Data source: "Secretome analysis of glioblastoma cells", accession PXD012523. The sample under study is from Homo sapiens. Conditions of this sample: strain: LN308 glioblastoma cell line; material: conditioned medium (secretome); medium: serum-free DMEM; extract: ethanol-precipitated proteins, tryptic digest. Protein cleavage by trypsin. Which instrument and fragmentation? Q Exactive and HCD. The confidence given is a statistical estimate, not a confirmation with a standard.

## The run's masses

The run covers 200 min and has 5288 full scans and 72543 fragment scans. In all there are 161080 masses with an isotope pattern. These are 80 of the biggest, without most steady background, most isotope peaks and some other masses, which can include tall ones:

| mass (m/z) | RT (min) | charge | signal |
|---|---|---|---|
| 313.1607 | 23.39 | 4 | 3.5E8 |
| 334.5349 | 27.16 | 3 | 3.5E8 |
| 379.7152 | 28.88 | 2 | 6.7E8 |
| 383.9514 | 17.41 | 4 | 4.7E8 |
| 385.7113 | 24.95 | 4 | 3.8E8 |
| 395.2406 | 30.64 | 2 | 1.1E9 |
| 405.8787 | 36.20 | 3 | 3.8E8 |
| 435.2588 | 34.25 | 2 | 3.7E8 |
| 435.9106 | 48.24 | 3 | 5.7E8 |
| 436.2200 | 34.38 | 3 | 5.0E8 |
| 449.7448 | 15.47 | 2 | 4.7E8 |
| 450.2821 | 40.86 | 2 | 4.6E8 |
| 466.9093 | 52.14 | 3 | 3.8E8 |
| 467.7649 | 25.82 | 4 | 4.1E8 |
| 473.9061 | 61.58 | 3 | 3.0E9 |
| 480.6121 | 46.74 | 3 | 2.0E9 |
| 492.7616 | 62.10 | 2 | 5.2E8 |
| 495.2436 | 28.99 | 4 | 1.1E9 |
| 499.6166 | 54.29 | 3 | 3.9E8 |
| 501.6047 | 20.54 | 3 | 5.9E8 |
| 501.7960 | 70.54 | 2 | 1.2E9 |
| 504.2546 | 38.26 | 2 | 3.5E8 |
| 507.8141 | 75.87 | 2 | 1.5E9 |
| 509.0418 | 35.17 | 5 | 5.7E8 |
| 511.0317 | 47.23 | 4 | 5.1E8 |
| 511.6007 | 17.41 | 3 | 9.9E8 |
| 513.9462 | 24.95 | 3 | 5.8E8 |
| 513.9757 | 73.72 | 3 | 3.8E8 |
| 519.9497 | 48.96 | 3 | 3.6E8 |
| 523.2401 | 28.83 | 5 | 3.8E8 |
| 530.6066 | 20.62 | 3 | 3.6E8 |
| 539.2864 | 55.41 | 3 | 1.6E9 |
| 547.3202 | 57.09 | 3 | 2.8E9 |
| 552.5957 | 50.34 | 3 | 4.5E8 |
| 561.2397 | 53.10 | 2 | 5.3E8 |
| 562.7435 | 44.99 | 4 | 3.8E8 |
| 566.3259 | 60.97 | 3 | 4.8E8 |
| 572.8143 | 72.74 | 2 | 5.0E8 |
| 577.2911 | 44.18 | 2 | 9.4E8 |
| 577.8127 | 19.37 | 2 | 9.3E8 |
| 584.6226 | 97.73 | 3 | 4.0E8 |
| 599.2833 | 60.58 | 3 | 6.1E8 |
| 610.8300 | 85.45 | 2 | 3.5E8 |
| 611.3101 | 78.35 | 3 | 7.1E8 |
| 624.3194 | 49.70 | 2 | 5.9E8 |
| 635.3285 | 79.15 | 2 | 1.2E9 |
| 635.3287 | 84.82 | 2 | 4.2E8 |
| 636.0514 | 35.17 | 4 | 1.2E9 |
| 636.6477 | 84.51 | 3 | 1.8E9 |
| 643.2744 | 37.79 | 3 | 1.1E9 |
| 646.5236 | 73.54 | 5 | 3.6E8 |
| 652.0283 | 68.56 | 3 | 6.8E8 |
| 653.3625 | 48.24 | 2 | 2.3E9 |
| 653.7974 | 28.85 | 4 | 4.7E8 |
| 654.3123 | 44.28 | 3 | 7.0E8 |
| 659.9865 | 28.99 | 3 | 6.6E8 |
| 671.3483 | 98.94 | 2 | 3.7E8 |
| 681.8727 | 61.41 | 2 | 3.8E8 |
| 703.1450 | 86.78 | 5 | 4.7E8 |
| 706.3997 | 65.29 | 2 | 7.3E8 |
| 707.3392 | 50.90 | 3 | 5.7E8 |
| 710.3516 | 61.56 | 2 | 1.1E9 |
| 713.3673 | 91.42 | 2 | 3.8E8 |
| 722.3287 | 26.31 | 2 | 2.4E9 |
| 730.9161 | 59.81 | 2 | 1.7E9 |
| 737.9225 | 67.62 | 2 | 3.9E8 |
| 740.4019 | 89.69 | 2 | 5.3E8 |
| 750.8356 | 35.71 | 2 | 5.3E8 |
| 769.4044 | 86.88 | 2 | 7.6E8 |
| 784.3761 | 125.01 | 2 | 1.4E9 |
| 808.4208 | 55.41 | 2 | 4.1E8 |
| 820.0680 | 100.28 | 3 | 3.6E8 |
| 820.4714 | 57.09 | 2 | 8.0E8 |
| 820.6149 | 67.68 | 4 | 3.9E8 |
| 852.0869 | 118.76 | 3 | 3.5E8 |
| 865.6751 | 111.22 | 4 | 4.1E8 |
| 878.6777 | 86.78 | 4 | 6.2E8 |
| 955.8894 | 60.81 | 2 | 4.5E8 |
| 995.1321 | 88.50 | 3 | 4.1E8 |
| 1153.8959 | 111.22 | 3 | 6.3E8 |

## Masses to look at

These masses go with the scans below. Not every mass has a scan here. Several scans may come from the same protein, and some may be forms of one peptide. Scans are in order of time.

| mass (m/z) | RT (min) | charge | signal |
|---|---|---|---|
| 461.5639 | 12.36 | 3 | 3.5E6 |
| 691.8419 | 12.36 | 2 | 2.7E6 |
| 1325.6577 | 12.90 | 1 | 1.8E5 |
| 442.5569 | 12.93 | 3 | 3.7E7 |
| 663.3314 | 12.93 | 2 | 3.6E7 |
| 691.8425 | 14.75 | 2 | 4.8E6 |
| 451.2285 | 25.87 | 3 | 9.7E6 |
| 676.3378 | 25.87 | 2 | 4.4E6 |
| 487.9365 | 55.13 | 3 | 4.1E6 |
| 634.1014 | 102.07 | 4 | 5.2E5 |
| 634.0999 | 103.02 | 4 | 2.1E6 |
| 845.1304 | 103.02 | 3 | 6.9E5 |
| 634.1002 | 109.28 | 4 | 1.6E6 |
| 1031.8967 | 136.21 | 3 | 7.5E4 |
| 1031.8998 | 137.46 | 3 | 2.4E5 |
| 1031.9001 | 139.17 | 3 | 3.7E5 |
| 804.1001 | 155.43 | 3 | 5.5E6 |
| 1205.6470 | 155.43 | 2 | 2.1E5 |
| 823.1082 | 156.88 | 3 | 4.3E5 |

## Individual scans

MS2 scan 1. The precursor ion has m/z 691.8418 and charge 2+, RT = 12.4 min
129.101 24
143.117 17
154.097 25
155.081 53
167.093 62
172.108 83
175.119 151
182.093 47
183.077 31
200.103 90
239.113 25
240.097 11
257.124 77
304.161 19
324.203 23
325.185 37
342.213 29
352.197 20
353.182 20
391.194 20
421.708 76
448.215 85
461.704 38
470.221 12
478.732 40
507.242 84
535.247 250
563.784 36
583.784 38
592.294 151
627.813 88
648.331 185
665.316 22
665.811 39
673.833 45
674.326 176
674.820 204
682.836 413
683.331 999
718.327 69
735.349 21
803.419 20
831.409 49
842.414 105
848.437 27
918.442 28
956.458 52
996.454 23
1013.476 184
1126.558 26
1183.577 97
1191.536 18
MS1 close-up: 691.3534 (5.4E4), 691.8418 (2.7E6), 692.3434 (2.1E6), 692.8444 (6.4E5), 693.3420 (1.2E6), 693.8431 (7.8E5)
Possible sequences:
* QAGLGNH[Carbamidomethyl]LSGSER: 90%
Identified fragments: a2 at 172.108, y1 at 175.119, b2-H2O at 182.093, b2-NH3 at 183.077, b2 at 200.103, b3-H2O at 239.113, b3-NH3 at 240.097, b3 at 257.124, y2 at 304.161, b4-H2O at 352.197, b4-NH3 at 353.182, y3 at 391.194, y7++ at 421.708, y4 at 448.215, y8-NH3++ at 470.221, y8++ at 478.732, y9++ at 507.242, y5 at 535.247, y10++ at 563.784, y11-NH3++ at 583.784, y11++ at 592.294, y12++ at 627.813, y6 at 648.331, p-H2O++ at 682.836, p-NH3++ at 683.331, b7-NH3 at 718.327, b7 at 735.349, b8-NH3 at 831.409, y7 at 842.414, b8 at 848.437, b9-NH3 at 918.442, y8 at 956.458, y9-NH3 at 996.454, y9 at 1013.476, y10 at 1126.558, y11 at 1183.577, b12-NH3 at 1191.536

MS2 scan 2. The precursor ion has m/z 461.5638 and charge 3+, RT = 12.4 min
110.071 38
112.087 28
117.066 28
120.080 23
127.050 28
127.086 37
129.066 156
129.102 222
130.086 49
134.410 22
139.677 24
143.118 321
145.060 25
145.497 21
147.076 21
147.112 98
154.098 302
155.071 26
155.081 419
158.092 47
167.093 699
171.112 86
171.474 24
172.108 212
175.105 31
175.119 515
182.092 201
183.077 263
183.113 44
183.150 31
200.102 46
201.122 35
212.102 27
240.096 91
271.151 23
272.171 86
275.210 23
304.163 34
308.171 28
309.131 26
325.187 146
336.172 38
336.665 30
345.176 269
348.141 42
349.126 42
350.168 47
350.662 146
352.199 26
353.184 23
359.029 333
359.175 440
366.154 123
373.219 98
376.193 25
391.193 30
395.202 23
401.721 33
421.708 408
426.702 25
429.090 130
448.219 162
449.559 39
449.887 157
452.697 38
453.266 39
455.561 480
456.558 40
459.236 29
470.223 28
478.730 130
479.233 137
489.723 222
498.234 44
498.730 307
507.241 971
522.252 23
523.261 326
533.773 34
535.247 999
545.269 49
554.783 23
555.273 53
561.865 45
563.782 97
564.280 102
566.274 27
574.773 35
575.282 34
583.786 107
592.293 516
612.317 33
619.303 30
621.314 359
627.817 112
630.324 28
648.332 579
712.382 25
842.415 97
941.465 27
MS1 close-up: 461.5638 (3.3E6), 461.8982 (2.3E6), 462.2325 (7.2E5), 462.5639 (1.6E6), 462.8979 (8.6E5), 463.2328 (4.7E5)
The same neutral mass as scan 1, in a different charge state and at about the same time. Shared peaks include scan 1's y6, y7, y7++, y8++, y9++, y10++, y11++ and y12++.
Possible sequences:
* QAGLGNH[Carbamidomethyl]LSGSER: 90%
Identified fragments: immonium H at 110.071, immonium R-NH3 at 112.087, int(SG-CO) at 117.066, int(SG-H2O) at 127.050, int(AG) at 129.066, int(GL-CO) at 143.118, int(SG) at 145.060, y1-NH3 at 158.092, int(GL) at 171.112, a2 at 172.108, y1 at 175.119, b2-H2O at 182.092, b2-NH3 at 183.077, int(LS-H2O) at 183.113, b2 at 200.102, int(LS) at 201.122, b3-NH3 at 240.096, y2 at 304.163, int(H[Carbamidomethyl]L) at 308.171, int(NH[Carbamidomethyl]) at 309.131, int(LSGS) at 345.176, b4-H2O at 352.199, b4-NH3 at 353.184, b7-H2O++ at 359.175, int(GNH[Carbamidomethyl]) at 366.154, y10+++ at 376.193, y3 at 391.193, int(H[Carbamidomethyl]LS) at 395.202, y7++ at 421.708, y4 at 448.219, p-H2O+++ at 455.561, b9-H2O++ at 459.236, y8-NH3++ at 470.223, y8++ at 478.730, int(LGNH[Carbamidomethyl]) at 479.233, y9-H2O++ at 498.234, y9-NH3++ at 498.730, y9++ at 507.241, b6-H2O at 523.261, y5 at 535.247, y10-H2O++ at 554.783, y10-NH3++ at 555.273, y10++ at 563.782, y10++ isotope at 564.280, y11-NH3++ at 583.786, y11++ at 592.293, y12-NH3++ at 619.303, y12++ at 627.817, y6-H2O at 630.324, y6 at 648.332, y7 at 842.415

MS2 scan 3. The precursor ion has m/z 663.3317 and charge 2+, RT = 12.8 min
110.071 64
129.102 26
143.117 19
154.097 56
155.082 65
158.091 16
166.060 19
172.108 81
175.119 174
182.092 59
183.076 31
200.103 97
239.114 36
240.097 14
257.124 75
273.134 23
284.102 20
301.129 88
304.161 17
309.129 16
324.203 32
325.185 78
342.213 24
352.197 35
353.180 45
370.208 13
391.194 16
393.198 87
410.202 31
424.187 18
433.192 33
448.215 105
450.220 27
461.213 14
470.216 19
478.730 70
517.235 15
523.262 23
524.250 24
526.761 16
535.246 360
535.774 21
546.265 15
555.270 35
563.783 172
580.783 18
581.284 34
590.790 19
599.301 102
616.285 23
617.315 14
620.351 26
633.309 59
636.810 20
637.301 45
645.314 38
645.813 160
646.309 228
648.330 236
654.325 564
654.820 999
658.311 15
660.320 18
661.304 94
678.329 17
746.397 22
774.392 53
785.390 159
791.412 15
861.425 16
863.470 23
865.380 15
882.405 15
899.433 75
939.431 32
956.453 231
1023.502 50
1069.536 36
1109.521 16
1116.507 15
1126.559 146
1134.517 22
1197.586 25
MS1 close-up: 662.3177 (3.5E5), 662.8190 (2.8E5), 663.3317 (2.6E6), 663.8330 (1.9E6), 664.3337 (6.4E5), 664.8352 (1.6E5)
Compared with scan 1, this peptide measures about 57.02 Da lighter. The peaks in common include that scan's b2, b3, y1, y2, y3, y4, y5 and y6. Shifted by that mass, divided by the ion's charge: that scan's b7 to 678.329, b8 to 791.412, y7 to 785.390, y7++ to 393.198, y8 to 899.433.
Possible sequences:
* QAGLGNHLSGSER: 99%
Identified fragments: immonium H at 110.071, y1-NH3 at 158.091, a2 at 172.108, y1 at 175.119, b2-H2O at 182.092, b2-NH3 at 183.076, b2 at 200.103, b3-H2O at 239.114, b3-NH3 at 240.097, b3 at 257.124, y2 at 304.161, int(GNH) at 309.129, a4 at 342.213, b4-H2O at 352.197, b4-NH3 at 353.180, b4 at 370.208, y3 at 391.194, y7++ at 393.198, b5-NH3 at 410.202, y4 at 448.215, y8++ at 450.220, y9-NH3++ at 470.216, y9++ at 478.730, y5-H2O at 517.235, b6-H2O at 523.262, b6-NH3 at 524.250, y10-NH3++ at 526.761, y5 at 535.246, y11-NH3++ at 555.270, y11++ at 563.783, y12-NH3++ at 590.790, y12++ at 599.301, y6 at 648.330, p-H2O++ at 654.325, p-NH3++ at 654.820, b7-H2O at 660.320, b7-NH3 at 661.304, b7 at 678.329, b8-NH3 at 774.392, y7 at 785.390, b8 at 791.412, b9-NH3 at 861.425, y8-NH3 at 882.405, y8 at 899.433, y9-NH3 at 939.431, y9 at 956.453, y10 at 1069.536, y11 at 1126.559, b12-NH3 at 1134.517, y12 at 1197.586

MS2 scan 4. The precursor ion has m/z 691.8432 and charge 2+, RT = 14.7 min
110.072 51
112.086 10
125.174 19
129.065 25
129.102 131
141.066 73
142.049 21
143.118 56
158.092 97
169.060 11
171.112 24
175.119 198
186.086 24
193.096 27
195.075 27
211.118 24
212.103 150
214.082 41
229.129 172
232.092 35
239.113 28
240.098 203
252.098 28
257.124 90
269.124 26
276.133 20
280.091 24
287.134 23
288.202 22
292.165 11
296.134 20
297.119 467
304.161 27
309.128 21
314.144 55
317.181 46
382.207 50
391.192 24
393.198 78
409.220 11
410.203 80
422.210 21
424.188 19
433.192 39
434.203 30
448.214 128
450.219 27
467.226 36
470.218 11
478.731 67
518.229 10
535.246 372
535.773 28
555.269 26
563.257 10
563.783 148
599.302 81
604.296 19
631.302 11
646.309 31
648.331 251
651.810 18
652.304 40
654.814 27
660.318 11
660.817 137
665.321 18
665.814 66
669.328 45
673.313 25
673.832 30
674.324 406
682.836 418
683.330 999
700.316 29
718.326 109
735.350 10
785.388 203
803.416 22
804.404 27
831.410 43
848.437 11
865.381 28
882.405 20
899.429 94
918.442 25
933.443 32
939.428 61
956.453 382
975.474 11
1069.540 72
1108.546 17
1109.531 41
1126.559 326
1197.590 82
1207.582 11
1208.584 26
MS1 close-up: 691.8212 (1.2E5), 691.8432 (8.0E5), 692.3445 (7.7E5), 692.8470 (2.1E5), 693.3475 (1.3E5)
Possible sequences: not identified

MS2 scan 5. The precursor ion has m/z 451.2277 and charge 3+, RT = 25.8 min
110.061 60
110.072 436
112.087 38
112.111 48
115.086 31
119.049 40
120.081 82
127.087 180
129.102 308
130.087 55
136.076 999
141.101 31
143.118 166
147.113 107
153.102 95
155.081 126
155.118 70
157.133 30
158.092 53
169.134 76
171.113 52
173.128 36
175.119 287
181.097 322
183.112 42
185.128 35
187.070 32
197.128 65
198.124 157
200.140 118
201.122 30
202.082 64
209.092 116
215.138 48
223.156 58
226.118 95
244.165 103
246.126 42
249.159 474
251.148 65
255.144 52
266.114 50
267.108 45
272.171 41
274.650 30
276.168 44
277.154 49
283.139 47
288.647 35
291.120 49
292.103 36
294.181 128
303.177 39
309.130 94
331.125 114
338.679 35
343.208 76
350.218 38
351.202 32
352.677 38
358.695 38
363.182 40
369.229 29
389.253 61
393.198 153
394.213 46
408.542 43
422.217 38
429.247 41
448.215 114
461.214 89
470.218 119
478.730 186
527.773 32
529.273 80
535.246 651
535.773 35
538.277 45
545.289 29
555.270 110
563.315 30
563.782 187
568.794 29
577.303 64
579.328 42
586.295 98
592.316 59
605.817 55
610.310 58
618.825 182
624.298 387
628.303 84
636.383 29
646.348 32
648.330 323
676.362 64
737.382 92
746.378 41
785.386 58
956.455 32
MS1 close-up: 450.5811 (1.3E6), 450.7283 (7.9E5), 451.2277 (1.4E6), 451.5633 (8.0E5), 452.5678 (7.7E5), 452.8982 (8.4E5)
Against scan 3, the neutral mass is about 26.01 Da heavier. Recurring here: that scan's y4, y5, y6, y7, y7++, y9, y9++ and y11++. Shifted by that mass: that scan's b2 to 226.118, b3 to 283.139.
Possible sequences:
* [Delta:H(2)C(2)]-QAGLGNHLSGSER: 85%
Identified fragments: immonium H at 110.072, immonium R-NH3 at 112.087, a1 at 127.087, b1 at 155.081, y1-NH3 at 158.092, y1 at 175.119, a2 at 198.124, b2-NH3 at 209.092, b2 at 226.118, a3 at 255.144, b3-NH3 at 266.114, b3 at 283.139, int(GNH) at 309.130, b7++ at 352.677, y7++ at 393.198, int(LGNH) at 422.217, y4 at 448.215, y9-NH3++ at 470.218, y9++ at 478.730, y5 at 535.246, y11-NH3++ at 555.270, y11++ at 563.782, y6 at 648.330, y7 at 785.386, y9 at 956.455

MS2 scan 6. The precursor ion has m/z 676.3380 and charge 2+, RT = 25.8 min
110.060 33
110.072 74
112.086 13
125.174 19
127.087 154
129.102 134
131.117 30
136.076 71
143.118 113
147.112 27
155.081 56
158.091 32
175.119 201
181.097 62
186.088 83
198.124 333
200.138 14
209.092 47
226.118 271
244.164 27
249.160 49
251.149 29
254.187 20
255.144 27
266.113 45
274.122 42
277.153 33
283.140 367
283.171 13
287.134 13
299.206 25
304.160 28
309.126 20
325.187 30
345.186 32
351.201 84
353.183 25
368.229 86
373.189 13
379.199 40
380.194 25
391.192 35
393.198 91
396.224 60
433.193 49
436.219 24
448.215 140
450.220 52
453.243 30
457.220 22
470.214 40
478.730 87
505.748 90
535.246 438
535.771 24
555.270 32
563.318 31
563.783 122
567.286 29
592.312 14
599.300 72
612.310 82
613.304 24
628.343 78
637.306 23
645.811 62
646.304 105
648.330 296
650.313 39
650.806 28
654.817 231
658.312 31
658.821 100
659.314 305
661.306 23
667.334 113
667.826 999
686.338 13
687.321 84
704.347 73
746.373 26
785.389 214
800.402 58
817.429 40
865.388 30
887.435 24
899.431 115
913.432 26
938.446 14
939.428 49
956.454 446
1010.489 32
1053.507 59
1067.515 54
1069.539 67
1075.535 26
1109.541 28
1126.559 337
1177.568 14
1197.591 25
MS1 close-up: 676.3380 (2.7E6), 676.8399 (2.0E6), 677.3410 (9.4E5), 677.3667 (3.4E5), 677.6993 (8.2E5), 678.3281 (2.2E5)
The same neutral mass as scan 5, in a different charge state and at about the same time. Recurring here: that scan's y4, y5, y6, y7, y7++, y9, y9++ and y11++.
Possible sequences:
* [Delta:H(2)C(2)]-QAGLGNHLSGSER: 85%
Identified fragments: immonium H at 110.072, immonium R-NH3 at 112.086, a1 at 127.087, b1 at 155.081, y1-NH3 at 158.091, y1 at 175.119, a2 at 198.124, b2-NH3 at 209.092, b2 at 226.118, int(HL) at 251.149, a3 at 255.144, b3-NH3 at 266.113, b3 at 283.140, y2-NH3 at 287.134, y2 at 304.160, a4 at 368.229, b4-NH3 at 379.199, y3 at 391.192, y7++ at 393.198, b4 at 396.224, b5-NH3 at 436.219, y4 at 448.215, y8++ at 450.220, b5 at 453.243, y9-NH3++ at 470.214, y9++ at 478.730, y5 at 535.246, y11-NH3++ at 555.270, y11++ at 563.783, b6 at 567.286, y12++ at 599.300, y6 at 648.330, p-H2O++ at 667.334, p-NH3++ at 667.826, b7-H2O at 686.338, b7-NH3 at 687.321, b7 at 704.347, y7 at 785.389, b8-NH3 at 800.402, b8 at 817.429, b9-NH3 at 887.435, y8 at 899.431, y9-H2O at 938.446, y9-NH3 at 939.428, y9 at 956.454, y10 at 1069.539, y11-NH3 at 1109.541, y11 at 1126.559, b12 at 1177.568, y12 at 1197.591

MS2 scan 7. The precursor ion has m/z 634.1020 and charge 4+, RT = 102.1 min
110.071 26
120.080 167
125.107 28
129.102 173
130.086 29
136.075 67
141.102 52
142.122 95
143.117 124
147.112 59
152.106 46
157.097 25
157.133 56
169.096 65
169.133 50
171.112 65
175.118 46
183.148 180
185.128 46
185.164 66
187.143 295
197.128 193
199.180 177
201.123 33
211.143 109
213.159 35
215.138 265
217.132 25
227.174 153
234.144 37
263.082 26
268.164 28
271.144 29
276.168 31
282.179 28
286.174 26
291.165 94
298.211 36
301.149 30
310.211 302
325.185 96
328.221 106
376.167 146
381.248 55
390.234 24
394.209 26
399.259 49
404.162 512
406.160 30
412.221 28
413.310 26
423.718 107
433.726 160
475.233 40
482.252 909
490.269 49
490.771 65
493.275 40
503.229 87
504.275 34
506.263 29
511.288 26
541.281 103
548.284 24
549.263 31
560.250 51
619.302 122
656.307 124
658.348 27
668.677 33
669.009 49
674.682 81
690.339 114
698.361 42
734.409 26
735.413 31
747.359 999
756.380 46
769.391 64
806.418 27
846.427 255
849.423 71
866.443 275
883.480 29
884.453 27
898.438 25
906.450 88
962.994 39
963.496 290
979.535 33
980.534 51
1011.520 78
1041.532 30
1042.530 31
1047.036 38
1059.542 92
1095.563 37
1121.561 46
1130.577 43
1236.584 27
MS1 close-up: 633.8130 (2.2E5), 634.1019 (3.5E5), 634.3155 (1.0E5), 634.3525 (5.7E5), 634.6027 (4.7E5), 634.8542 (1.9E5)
Possible sequences:
* LTLLAPLNSVFKDGTPPIDAH[Carbamidomethyl]TR: 70%
Identified fragments: immonium H at 110.071, immonium F at 120.080, int(AP-CO) at 141.102, int(LA-CO) at 157.133, int(AP) at 169.096, y1 at 175.118, int(PL-CO) at 183.148, int(LA) at 185.128, a2 at 187.143, b2-H2O at 197.128, int(LL-CO) at 199.180, int(PL) at 211.143, b2 at 215.138, int(LL) at 227.174, y4++ at 271.144, y2 at 276.168, int(LAP) at 282.179, int(LLA) at 298.211, int(NSV) at 301.149, b3-H2O at 310.211, int(PLN) at 325.185, b3 at 328.221, int(TLLA) at 399.259, y7++ at 433.726, y8++ at 482.252, int(PLNSV) at 511.288, y4 at 541.281, y5 at 656.307, int(PLNSVF) at 658.348, y18+++ at 674.682, y19+++ at 698.361, b14++ at 735.413, y13++ at 756.380, y6 at 769.391, y15++ at 849.423, y7 at 866.443, y16++ at 906.450, y17++ at 962.994, y8 at 963.496, y18++ at 1011.520, y19++ at 1047.036, y10 at 1121.561, y11 at 1236.584

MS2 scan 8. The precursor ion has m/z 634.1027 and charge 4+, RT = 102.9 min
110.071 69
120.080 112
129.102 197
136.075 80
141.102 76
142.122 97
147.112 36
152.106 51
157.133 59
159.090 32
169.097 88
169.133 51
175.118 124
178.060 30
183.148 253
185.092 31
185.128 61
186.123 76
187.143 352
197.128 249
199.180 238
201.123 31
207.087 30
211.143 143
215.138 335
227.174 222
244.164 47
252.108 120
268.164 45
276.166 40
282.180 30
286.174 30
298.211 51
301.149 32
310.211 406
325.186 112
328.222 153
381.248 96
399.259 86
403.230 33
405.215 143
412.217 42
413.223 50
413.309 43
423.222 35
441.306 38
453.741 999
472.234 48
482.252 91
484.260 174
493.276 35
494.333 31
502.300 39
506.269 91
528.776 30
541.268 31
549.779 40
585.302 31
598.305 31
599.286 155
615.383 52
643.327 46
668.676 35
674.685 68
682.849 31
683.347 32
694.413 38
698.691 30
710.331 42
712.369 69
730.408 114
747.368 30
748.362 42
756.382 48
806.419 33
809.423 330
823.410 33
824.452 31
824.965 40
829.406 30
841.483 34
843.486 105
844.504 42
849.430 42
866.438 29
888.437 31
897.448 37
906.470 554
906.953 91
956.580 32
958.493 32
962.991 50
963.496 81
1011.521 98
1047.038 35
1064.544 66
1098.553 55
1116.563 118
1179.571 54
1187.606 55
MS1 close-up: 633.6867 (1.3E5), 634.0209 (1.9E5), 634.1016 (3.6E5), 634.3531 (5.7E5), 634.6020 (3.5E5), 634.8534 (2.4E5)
Possible sequences:
* LTLLAPLNSVFK[Carbamidomethyl]DGTPPIDAHTR: 75%
Identified fragments: immonium H at 110.071, immonium F at 120.080, int(AP-CO) at 141.102, int(LA-CO) at 157.133, int(AP) at 169.097, y1 at 175.118, int(PL-CO) at 183.148, int(LA) at 185.128, a2 at 187.143, b2-H2O at 197.128, int(LL-CO) at 199.180, int(PL) at 211.143, b2 at 215.138, int(LL) at 227.174, y2 at 276.166, int(LAP) at 282.180, int(LLA) at 298.211, int(K[Carbamidomethyl]D) at 301.149, b3-H2O at 310.211, int(PLN) at 325.186, b3 at 328.222, int(TLLA) at 399.259, y7++ at 405.215, int(PLNS) at 412.217, y3 at 413.223, a4 at 413.309, int(PPID) at 423.222, b4 at 441.306, y8++ at 453.741, y4 at 484.260, b5-H2O at 494.333, y5 at 599.286, y18+++ at 674.685, y12++ at 682.849, y12++ isotope at 683.347, y6 at 712.369, y13-H2O++ at 747.368, y13++ at 756.382, y7 at 809.423, y15++ at 849.430, y16-H2O++ at 897.448, y8 at 906.470, y17++ at 962.991, y17++ isotope at 963.496, y18++ at 1011.521, y19++ at 1047.038, y10 at 1064.544, y11 at 1179.571

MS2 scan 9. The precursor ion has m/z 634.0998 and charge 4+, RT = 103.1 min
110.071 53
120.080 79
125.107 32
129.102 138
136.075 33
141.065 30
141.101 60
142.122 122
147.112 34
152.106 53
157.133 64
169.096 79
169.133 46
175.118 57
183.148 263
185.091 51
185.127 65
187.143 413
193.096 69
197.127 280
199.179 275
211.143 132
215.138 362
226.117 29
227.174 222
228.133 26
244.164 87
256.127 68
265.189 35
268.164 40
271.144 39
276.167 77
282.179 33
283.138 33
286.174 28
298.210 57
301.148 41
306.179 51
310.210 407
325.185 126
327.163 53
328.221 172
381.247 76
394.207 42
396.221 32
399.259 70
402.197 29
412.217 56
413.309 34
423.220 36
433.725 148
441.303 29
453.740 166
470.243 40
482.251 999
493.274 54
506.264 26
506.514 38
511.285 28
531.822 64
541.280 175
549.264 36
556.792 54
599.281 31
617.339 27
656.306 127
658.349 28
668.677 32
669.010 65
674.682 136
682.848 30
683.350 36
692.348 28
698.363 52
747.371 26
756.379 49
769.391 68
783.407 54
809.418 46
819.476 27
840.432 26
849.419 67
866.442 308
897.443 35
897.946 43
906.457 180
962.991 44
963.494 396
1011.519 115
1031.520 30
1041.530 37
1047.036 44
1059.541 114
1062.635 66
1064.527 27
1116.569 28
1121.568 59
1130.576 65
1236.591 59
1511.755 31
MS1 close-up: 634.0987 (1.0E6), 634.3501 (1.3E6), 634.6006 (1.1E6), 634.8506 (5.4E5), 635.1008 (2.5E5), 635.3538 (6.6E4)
Possible sequences:
* LTLLAPLNSVFKDGTPPIDAH[Carbamidomethyl]TR: 90%
Identified fragments: immonium H at 110.071, immonium F at 120.080, int(AP-CO) at 141.101, int(LA-CO) at 157.133, int(AP) at 169.096, y1 at 175.118, int(PL-CO) at 183.148, int(LA) at 185.127, a2 at 187.143, b2-H2O at 197.127, int(LL-CO) at 199.179, int(PL) at 211.143, b2 at 215.138, int(LL) at 227.174, int(LN) at 228.133, int(GTP) at 256.127, y4++ at 271.144, y2 at 276.167, int(LAP) at 282.179, int(NSV-H2O) at 283.138, int(LLA) at 298.210, int(NSV) at 301.148, b3-H2O at 310.210, int(PLN) at 325.185, b3 at 328.221, int(APLN) at 396.221, int(TLLA) at 399.259, int(KDGT) at 402.197, int(PLNS) at 412.217, a4 at 413.309, int(PPID) at 423.220, y7++ at 433.725, b4 at 441.303, y3 at 470.243, y8++ at 482.251, int(PLNSV) at 511.285, y4 at 541.280, y5 at 656.306, int(PLNSVF) at 658.349, y18+++ at 674.682, y12++ at 682.848, y12++ isotope at 683.350, y19+++ at 698.363, y13-H2O++ at 747.371, y13++ at 756.379, y6 at 769.391, y7 at 866.442, y16-H2O++ at 897.443, y16-H2O++ isotope at 897.946, y16++ at 906.457, y17++ at 962.991, y8 at 963.494, y18++ at 1011.519, y19++ at 1047.036, y10 at 1121.568, y11 at 1236.591, y13 at 1511.755

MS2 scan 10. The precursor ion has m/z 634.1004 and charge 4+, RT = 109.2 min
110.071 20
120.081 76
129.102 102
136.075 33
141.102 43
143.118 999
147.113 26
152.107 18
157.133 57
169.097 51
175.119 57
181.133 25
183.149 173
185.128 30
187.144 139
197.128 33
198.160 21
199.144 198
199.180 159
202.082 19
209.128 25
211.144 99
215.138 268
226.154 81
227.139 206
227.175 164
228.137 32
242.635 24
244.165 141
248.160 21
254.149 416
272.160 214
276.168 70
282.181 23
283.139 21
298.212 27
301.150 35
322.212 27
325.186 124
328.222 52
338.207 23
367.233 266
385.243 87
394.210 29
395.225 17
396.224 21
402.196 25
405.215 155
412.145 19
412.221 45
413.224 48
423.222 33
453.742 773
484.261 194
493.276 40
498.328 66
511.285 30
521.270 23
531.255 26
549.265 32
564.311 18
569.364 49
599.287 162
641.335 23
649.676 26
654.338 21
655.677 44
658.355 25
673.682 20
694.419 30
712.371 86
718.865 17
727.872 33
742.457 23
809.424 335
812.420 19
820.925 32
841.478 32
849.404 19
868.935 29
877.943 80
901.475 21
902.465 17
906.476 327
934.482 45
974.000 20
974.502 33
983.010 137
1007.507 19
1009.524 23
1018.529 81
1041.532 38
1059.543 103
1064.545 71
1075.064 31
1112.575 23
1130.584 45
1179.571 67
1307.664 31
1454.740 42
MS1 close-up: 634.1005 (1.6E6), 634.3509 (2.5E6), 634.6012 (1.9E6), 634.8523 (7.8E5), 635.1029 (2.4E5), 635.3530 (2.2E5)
Possible sequences:
* [Carbamidomethyl]-LTLLAPLNSVFKDGTPPIDAHTR: 70%
Identified fragments: immonium H at 110.071, immonium F at 120.081, int(AP-CO) at 141.102, a1 at 143.118, int(LA-CO) at 157.133, int(AP) at 169.097, y1 at 175.119, int(PL-CO) at 183.149, int(LA) at 185.128, int(TL-CO) at 187.144, int(TL-H2O) at 197.128, int(LL-CO) at 199.180, int(NS) at 202.082, int(PL) at 211.144, int(TL) at 215.138, int(LL) at 227.175, y4++ at 242.635, a2 at 244.165, b2-H2O at 254.149, b2 at 272.160, y2 at 276.168, int(LAP) at 282.181, int(NSV-H2O) at 283.139, int(LLA) at 298.212, int(NSV) at 301.150, int(PLN) at 325.186, int(TLL) at 328.222, b3-H2O at 367.233, b3 at 385.243, int(APLN) at 396.224, int(KDGT) at 402.196, y7++ at 405.215, int(PLNS) at 412.221, y3 at 413.224, int(PPID) at 423.222, y8++ at 453.742, y4 at 484.261, b4 at 498.328, int(PLNSV) at 511.285, b5 at 569.364, y5 at 599.287, y12++ at 654.338, y18+++ at 655.677, int(PLNSVF) at 658.355, y6 at 712.371, y13-H2O++ at 718.865, y13++ at 727.872, y7 at 809.424, y15++ at 820.925, y16-H2O++ at 868.935, y16++ at 877.943, y8 at 906.476, y17++ at 934.482, y18-H2O++ at 974.000, y18-NH3++ at 974.502, y18++ at 983.010, y19-H2O++ at 1009.524, y19++ at 1018.529, y10 at 1064.545, y20++ at 1075.064, y11 at 1179.571, y12 at 1307.664, y13 at 1454.740

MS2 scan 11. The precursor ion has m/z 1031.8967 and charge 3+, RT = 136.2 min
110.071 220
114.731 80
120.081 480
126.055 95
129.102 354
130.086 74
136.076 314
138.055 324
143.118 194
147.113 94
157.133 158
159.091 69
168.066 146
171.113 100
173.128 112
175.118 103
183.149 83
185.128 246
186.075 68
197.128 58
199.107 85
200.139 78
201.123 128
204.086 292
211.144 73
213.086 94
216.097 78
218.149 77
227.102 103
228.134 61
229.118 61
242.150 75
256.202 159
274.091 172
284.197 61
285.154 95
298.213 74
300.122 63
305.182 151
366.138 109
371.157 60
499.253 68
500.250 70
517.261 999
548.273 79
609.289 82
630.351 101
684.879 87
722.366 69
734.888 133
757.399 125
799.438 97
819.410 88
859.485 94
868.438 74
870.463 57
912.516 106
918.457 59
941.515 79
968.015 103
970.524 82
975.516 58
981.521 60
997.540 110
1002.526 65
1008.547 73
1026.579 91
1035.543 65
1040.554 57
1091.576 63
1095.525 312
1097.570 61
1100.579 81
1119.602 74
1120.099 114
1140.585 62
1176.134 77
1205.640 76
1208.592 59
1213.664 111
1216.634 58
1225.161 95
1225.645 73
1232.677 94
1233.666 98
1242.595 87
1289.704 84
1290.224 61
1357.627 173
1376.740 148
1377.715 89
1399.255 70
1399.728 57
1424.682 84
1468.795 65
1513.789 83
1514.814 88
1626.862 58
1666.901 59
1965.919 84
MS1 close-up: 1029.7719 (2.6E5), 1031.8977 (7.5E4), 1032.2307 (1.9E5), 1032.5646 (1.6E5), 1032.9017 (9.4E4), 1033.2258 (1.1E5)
Possible sequences:
* AIISNK[Carbamidomethyl]DILATNGVIHYIDELLIPDSAK: 60%
* [Carbamidomethyl]-AIISNKDILATNGVIHYIDELLIPDSAK: 5%
Identified fragments, assuming the first: immonium H at 110.071, y1-H2O at 129.102, y1-NH3 at 130.086, immonium Y at 136.076, y1 at 147.113, a2 at 157.133, b2 at 185.128, y2-H2O at 200.139, y2-NH3 at 201.123, y2 at 218.149, b3 at 298.213, y3 at 305.182, int(PDSA) at 371.157, y5-H2O at 499.253, y5 at 517.261, y6 at 630.351, b13++ at 684.879, y13++ at 757.399, b7 at 799.438, b16++ at 859.485, b8 at 912.516, y26+++ at 970.524, y20++ at 1091.576, y10 at 1100.579, b20++ at 1119.602, b20++ isotope at 1120.099, b21++ at 1176.134, y22++ at 1205.640, y11 at 1213.664, b22++ at 1232.677, y23-NH3++ at 1289.704, y12 at 1376.740, y13 at 1513.789, y14 at 1626.862

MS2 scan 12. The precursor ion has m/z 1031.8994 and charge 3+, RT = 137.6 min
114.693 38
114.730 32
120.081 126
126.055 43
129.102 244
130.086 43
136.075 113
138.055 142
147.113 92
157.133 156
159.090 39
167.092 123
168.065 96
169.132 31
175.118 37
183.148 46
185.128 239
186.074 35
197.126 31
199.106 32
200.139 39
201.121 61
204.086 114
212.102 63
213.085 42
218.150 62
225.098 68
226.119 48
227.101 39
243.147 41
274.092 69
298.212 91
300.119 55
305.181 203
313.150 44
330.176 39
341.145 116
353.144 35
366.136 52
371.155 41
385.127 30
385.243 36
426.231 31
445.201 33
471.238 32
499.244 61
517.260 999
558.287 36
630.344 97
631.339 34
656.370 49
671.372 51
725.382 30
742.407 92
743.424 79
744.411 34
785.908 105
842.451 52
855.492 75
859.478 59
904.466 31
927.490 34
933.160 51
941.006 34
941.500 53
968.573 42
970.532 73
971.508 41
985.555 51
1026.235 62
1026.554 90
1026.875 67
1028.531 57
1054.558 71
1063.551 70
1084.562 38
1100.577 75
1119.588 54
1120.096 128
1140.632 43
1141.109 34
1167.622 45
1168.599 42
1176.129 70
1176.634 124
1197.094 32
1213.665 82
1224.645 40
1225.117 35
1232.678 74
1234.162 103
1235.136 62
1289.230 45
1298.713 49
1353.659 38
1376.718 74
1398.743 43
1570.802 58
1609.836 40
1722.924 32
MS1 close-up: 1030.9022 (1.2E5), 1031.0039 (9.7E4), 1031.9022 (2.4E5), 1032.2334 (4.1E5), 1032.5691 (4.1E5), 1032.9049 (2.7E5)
Possible sequences:
* AIISNKDILATNGVIH[Carbamidomethyl]YIDELLIPDSAK: 90%
Identified fragments: y1-H2O at 129.102, y1-NH3 at 130.086, immonium Y at 136.075, y1 at 147.113, a2 at 157.133, b2 at 185.128, y2-H2O at 200.139, y2-NH3 at 201.121, int(PD) at 213.085, y2 at 218.150, int(NK) at 243.147, b3 at 298.212, int(PDS) at 300.119, y3 at 305.181, int(SNK) at 330.176, int(PDSA) at 371.155, b4 at 385.243, int(SNKD) at 445.201, int(IH[Carbamidomethyl]Y) at 471.238, y5-H2O at 499.244, y5 at 517.260, y6 at 630.344, b13++ at 656.370, b7-NH3 at 725.382, b7 at 742.407, y7 at 743.424, y13++ at 785.908, y14++ at 842.451, b8 at 855.492, b16++ at 859.478, b17++ at 941.006, b17++ isotope at 941.500, b9 at 968.573, y9 at 985.555, y19-H2O++ at 1054.558, y19++ at 1063.551, y10 at 1100.577, b20++ at 1119.588, y20++ at 1120.096, b21-NH3++ at 1167.622, b21++ at 1176.129, y21++ at 1176.634, y11 at 1213.665, b22++ at 1232.678, y22++ at 1234.162, y12 at 1376.718, y25++ at 1398.743, y13 at 1570.802

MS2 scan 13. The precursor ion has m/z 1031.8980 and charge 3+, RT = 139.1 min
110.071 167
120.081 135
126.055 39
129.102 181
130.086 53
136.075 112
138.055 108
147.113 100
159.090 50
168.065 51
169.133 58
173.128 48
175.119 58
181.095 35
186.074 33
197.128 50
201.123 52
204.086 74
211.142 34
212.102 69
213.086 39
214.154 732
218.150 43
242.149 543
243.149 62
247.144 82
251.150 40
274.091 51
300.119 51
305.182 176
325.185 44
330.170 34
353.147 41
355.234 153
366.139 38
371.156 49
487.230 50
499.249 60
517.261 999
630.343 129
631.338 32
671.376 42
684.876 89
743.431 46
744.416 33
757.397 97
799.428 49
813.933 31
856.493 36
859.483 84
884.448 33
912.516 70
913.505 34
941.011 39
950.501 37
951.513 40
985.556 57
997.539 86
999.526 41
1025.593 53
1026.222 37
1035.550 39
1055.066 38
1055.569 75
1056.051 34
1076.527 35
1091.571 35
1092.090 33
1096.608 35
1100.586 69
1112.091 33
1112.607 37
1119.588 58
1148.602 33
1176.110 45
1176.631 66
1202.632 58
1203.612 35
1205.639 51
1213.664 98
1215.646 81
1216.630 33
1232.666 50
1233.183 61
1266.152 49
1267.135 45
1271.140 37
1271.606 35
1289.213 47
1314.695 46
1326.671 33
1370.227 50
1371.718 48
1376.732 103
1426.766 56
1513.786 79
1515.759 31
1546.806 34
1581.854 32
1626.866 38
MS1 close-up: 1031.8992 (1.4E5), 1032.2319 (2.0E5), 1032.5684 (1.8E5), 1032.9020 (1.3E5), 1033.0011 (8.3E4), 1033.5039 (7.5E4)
Same precursor as scan 12, but 2 min later. A modification may sit on another residue here, which would move the fragments between the two sites. The peaks in common include that scan's y3, y5, y6, y7, y9, y10, y11 and y12.
Possible sequences:
* [Carbamidomethyl]-AIISNKDILATNGVIHYIDELLIPDSAK: 55%
Identified fragments: immonium H at 110.071, y1-H2O at 129.102, y1-NH3 at 130.086, immonium Y at 136.075, y1 at 147.113, y2-NH3 at 201.123, int(IP) at 211.142, int(PD) at 213.086, a2 at 214.154, y2 at 218.150, b2 at 242.149, int(IH) at 251.150, int(PDS) at 300.119, y3 at 305.182, b3 at 355.234, int(PDSA) at 371.156, y5-H2O at 499.249, y5 at 517.261, y6 at 630.343, b13++ at 684.876, y7 at 743.431, y13++ at 757.397, b7 at 799.428, y14++ at 813.933, b16++ at 859.483, b8 at 912.516, b17++ at 941.011, y26+++ at 951.513, y9 at 985.556, y18++ at 999.526, b9 at 1025.593, p-NH3+++ at 1026.222, b19++ at 1055.066, b19++ isotope at 1055.569, y10 at 1100.586, b20++ at 1119.588, y22++ at 1205.639, y11 at 1213.664, b22++ at 1232.666, b23++ at 1289.213, y25++ at 1370.227, y12 at 1376.732, y26++ at 1426.766, y13 at 1513.786, y14 at 1626.866

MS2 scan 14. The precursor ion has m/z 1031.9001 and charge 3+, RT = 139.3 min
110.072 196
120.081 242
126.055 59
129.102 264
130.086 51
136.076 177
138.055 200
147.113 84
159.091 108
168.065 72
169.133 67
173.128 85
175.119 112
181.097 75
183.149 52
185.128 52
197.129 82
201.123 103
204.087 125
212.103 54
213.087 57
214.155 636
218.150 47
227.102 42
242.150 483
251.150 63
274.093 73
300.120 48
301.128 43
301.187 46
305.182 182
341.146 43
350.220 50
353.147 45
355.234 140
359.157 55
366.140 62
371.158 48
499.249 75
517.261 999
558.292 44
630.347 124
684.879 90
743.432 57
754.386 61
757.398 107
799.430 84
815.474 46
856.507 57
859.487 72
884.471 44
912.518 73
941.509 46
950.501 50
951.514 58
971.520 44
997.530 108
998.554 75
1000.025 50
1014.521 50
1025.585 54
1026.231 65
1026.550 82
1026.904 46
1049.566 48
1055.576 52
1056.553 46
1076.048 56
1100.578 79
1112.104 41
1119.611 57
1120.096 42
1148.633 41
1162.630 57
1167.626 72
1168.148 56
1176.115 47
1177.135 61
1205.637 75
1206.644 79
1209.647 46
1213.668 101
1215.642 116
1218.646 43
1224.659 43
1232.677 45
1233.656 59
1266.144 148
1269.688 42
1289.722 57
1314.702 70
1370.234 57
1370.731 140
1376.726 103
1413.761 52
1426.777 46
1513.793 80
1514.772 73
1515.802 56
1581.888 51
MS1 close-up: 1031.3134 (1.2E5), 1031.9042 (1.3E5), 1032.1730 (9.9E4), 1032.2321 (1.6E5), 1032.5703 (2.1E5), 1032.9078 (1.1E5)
The same precursor as scan 12, but 2 min later. A modification may sit on another residue here, which would move the fragments between the two sites. The peaks in common include that scan's y2, y3, y5, y6, y7, y10, y11 and y12.
Possible sequences:
* [Carbamidomethyl]-AIISNKDILATNGVIHYIDELLIPDSAK: 70%
Identified fragments: immonium H at 110.072, y1-H2O at 129.102, y1-NH3 at 130.086, immonium Y at 136.076, y1 at 147.113, int(LA) at 185.128, y2-NH3 at 201.123, int(PD) at 213.087, a2 at 214.155, y2 at 218.150, b2 at 242.150, int(IH) at 251.150, int(PDS) at 300.120, int(HY) at 301.128, y3 at 305.182, int(VIH) at 350.220, b3 at 355.234, int(PDSA) at 371.158, y5-H2O at 499.249, y5 at 517.261, y6 at 630.347, b13++ at 684.879, y7 at 743.432, y13++ at 757.398, b7 at 799.430, y8 at 856.507, b16++ at 859.487, b8 at 912.518, y26+++ at 951.514, p-NH3+++ at 1026.231, y10 at 1100.578, b21-NH3++ at 1167.626, y22++ at 1205.637, y11 at 1213.668, b22++ at 1232.677, y23++ at 1269.688, y25++ at 1370.234, y25++ isotope at 1370.731, y12 at 1376.726, y26++ at 1426.777, y13 at 1513.793

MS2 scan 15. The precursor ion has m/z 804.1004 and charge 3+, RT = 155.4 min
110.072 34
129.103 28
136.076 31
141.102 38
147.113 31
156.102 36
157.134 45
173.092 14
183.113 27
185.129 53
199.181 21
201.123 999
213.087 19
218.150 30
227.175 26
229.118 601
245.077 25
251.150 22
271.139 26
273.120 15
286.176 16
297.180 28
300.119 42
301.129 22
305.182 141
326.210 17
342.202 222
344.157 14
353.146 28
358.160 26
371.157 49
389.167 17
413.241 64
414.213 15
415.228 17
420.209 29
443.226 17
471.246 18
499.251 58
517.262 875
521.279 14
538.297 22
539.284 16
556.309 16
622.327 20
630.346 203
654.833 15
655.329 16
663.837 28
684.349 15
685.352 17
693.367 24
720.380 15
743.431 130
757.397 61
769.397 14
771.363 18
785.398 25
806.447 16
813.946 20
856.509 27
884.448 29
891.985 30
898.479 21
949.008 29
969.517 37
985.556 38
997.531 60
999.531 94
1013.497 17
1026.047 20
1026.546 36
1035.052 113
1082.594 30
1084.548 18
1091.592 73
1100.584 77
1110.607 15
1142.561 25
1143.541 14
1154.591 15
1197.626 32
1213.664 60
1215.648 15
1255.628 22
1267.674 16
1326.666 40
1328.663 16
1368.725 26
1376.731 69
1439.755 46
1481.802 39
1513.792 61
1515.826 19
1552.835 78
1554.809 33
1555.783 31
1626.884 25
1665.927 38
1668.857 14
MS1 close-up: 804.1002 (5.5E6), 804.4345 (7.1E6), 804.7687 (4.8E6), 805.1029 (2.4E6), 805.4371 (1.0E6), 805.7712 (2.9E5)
Compared with scan 12, the neutral mass is about 683.40 Da lighter. Shared peaks include that scan's y3, y5, y6, y7, y9, y10, y11 and y12.
Possible sequences:
* DILATNGVIHYIDELLIPDSAK: 99%
Identified fragments: immonium H at 110.072, y1-H2O at 129.103, immonium Y at 136.076, y1 at 147.113, int(LA-CO) at 157.134, int(AT) at 173.092, int(LA) at 185.129, int(IL-CO) at 199.181, a2 at 201.123, int(PD) at 213.087, y2 at 218.150, int(IL) at 227.175, b2 at 229.118, int(DE) at 245.077, int(IH) at 251.150, int(NGV) at 271.139, int(TNG) at 273.120, int(LAT) at 286.176, int(PDS) at 300.119, int(HY) at 301.129, y3 at 305.182, b3 at 342.202, int(ATNG) at 344.157, int(IDE) at 358.160, int(PDSA) at 371.157, b4 at 413.241, int(IHY) at 414.213, y4 at 420.209, int(IDEL) at 471.246, y5-H2O at 499.251, y5 at 517.262, y6 at 630.346, b7 at 685.352, y7 at 743.431, y13++ at 757.397, y14++ at 813.946, y8 at 856.509, y16++ at 891.985, y17++ at 949.008, y9 at 985.556, y18++ at 999.531, y19-H2O++ at 1026.047, y19-H2O++ isotope at 1026.546, y19++ at 1035.052, y20++ at 1091.592, y10 at 1100.584, b11 at 1197.626, y11 at 1213.664, y12 at 1376.731, y13 at 1513.792, y14 at 1626.884

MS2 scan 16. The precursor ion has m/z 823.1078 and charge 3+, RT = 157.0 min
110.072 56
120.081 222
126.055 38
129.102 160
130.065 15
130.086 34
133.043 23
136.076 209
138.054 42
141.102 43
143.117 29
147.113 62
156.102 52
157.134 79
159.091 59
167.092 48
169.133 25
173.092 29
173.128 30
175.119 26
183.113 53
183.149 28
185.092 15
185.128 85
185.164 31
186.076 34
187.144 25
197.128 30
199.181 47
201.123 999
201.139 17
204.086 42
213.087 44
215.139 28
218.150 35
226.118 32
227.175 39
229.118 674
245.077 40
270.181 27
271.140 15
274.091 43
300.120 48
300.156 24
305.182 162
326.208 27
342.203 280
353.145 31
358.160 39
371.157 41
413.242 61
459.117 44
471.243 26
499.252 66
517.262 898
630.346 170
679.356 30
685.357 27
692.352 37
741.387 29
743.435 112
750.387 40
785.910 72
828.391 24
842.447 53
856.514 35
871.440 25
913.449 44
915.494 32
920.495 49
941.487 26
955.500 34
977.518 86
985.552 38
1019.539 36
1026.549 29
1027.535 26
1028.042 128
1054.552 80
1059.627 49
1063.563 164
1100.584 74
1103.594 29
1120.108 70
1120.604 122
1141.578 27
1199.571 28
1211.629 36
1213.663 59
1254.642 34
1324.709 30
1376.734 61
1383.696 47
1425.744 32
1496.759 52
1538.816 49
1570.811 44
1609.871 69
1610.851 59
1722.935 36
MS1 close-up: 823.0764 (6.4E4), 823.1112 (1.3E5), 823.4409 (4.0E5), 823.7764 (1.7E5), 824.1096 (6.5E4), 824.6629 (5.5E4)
Compared with scan 15, this peptide measures about 57.02 Da heavier. Shared peaks include scan 15's y5, y6, y7, y8, y9, y10, y11 and y12. Shifted by that mass, divided by the ion's charge: that scan's b11 to 1254.642, y13 to 1570.811, y13++ to 785.910, y14++ to 842.447, y16++ to 920.495.
Possible sequences:
* DILATNGVIH[Carbamidomethyl]YIDELLIPDSAK: 90%
Identified fragments: immonium H at 110.072, y1-H2O at 129.102, y1-NH3 at 130.086, immonium Y at 136.076, y1 at 147.113, int(LA-CO) at 157.134, int(AT) at 173.092, int(PD-CO) at 185.092, int(LA) at 185.128, int(IL-CO) at 199.181, a2 at 201.123, int(PD) at 213.087, y2 at 218.150, int(IL) at 227.175, b2 at 229.118, int(DE) at 245.077, int(GVI) at 270.181, int(NGV) at 271.140, int(PDS) at 300.120, y3 at 305.182, b3 at 342.203, int(IDE) at 358.160, int(PDSA) at 371.157, b4 at 413.242, int(IDEL) at 471.243, y5-H2O at 499.252, y5 at 517.262, y6 at 630.346, b7 at 685.357, y7 at 743.435, y13++ at 785.910, y14++ at 842.447, y8 at 856.514, y16++ at 920.495, y17++ at 977.518, y9 at 985.552, y18-NH3++ at 1019.539, y18++ at 1028.042, y19-H2O++ at 1054.552, y19++ at 1063.563, y10 at 1100.584, y20++ at 1120.108, y20++ isotope at 1120.604, y11 at 1213.663, b11 at 1254.642, y12 at 1376.734, y13 at 1570.811

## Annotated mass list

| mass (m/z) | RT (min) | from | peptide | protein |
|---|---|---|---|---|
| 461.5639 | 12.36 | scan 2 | QAGLGNH[Carbamidomethyl]LSGSER | TGFBI |
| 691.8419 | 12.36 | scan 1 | QAGLGNH[Carbamidomethyl]LSGSER | TGFBI |
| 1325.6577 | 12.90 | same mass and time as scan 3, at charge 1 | QAGLGNHLSGSER | TGFBI |
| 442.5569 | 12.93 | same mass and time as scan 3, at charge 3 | QAGLGNHLSGSER | TGFBI |
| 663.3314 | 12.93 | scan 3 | QAGLGNHLSGSER | TGFBI |
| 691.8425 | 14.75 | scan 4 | unknown | - |
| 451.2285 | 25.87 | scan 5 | [Delta:H(2)C(2)]-QAGLGNHLSGSER | TGFBI |
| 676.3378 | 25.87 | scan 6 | [Delta:H(2)C(2)]-QAGLGNHLSGSER | TGFBI |
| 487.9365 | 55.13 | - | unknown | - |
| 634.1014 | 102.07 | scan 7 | LTLLAPLNSVFKDGTPPIDAH[Carbamidomethyl]TR (uncertain) | TGFBI, if the peptide is right |
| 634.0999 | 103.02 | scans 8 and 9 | LTLLAPLNSVFKDGTPPIDAH[Carbamidomethyl]TR | TGFBI |
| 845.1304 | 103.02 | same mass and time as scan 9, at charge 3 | LTLLAPLNSVFKDGTPPIDAH[Carbamidomethyl]TR | TGFBI |
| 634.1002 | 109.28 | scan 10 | [Carbamidomethyl]-LTLLAPLNSVFKDGTPPIDAHTR (uncertain) | TGFBI, if the peptide is right |
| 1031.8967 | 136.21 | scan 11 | AIISNK[Carbamidomethyl]DILATNGVIHYIDELLIPDSAK (uncertain) | TGFBI, if the peptide is right |
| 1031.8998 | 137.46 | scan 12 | AIISNKDILATNGVIH[Carbamidomethyl]YIDELLIPDSAK | TGFBI |
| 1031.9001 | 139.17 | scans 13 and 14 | [Carbamidomethyl]-AIISNKDILATNGVIHYIDELLIPDSAK (uncertain) | TGFBI, if the peptide is right |
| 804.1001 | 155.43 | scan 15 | DILATNGVIHYIDELLIPDSAK | TGFBI |
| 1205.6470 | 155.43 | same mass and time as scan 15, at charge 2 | DILATNGVIHYIDELLIPDSAK | TGFBI |
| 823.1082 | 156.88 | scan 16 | DILATNGVIH[Carbamidomethyl]YIDELLIPDSAK | TGFBI |

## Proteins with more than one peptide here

- Scans 1, 2, 3, 5, 6, 9, 12, 15 and 16: 4 peptides of Transforming growth factor-beta-induced protein ig-h3 (TGFBI, Q15582). These scans cover residues 350-377 and 397-432 of its 683 residues. Scans 7, 8, 10, 11, 13 and 14 may belong here too.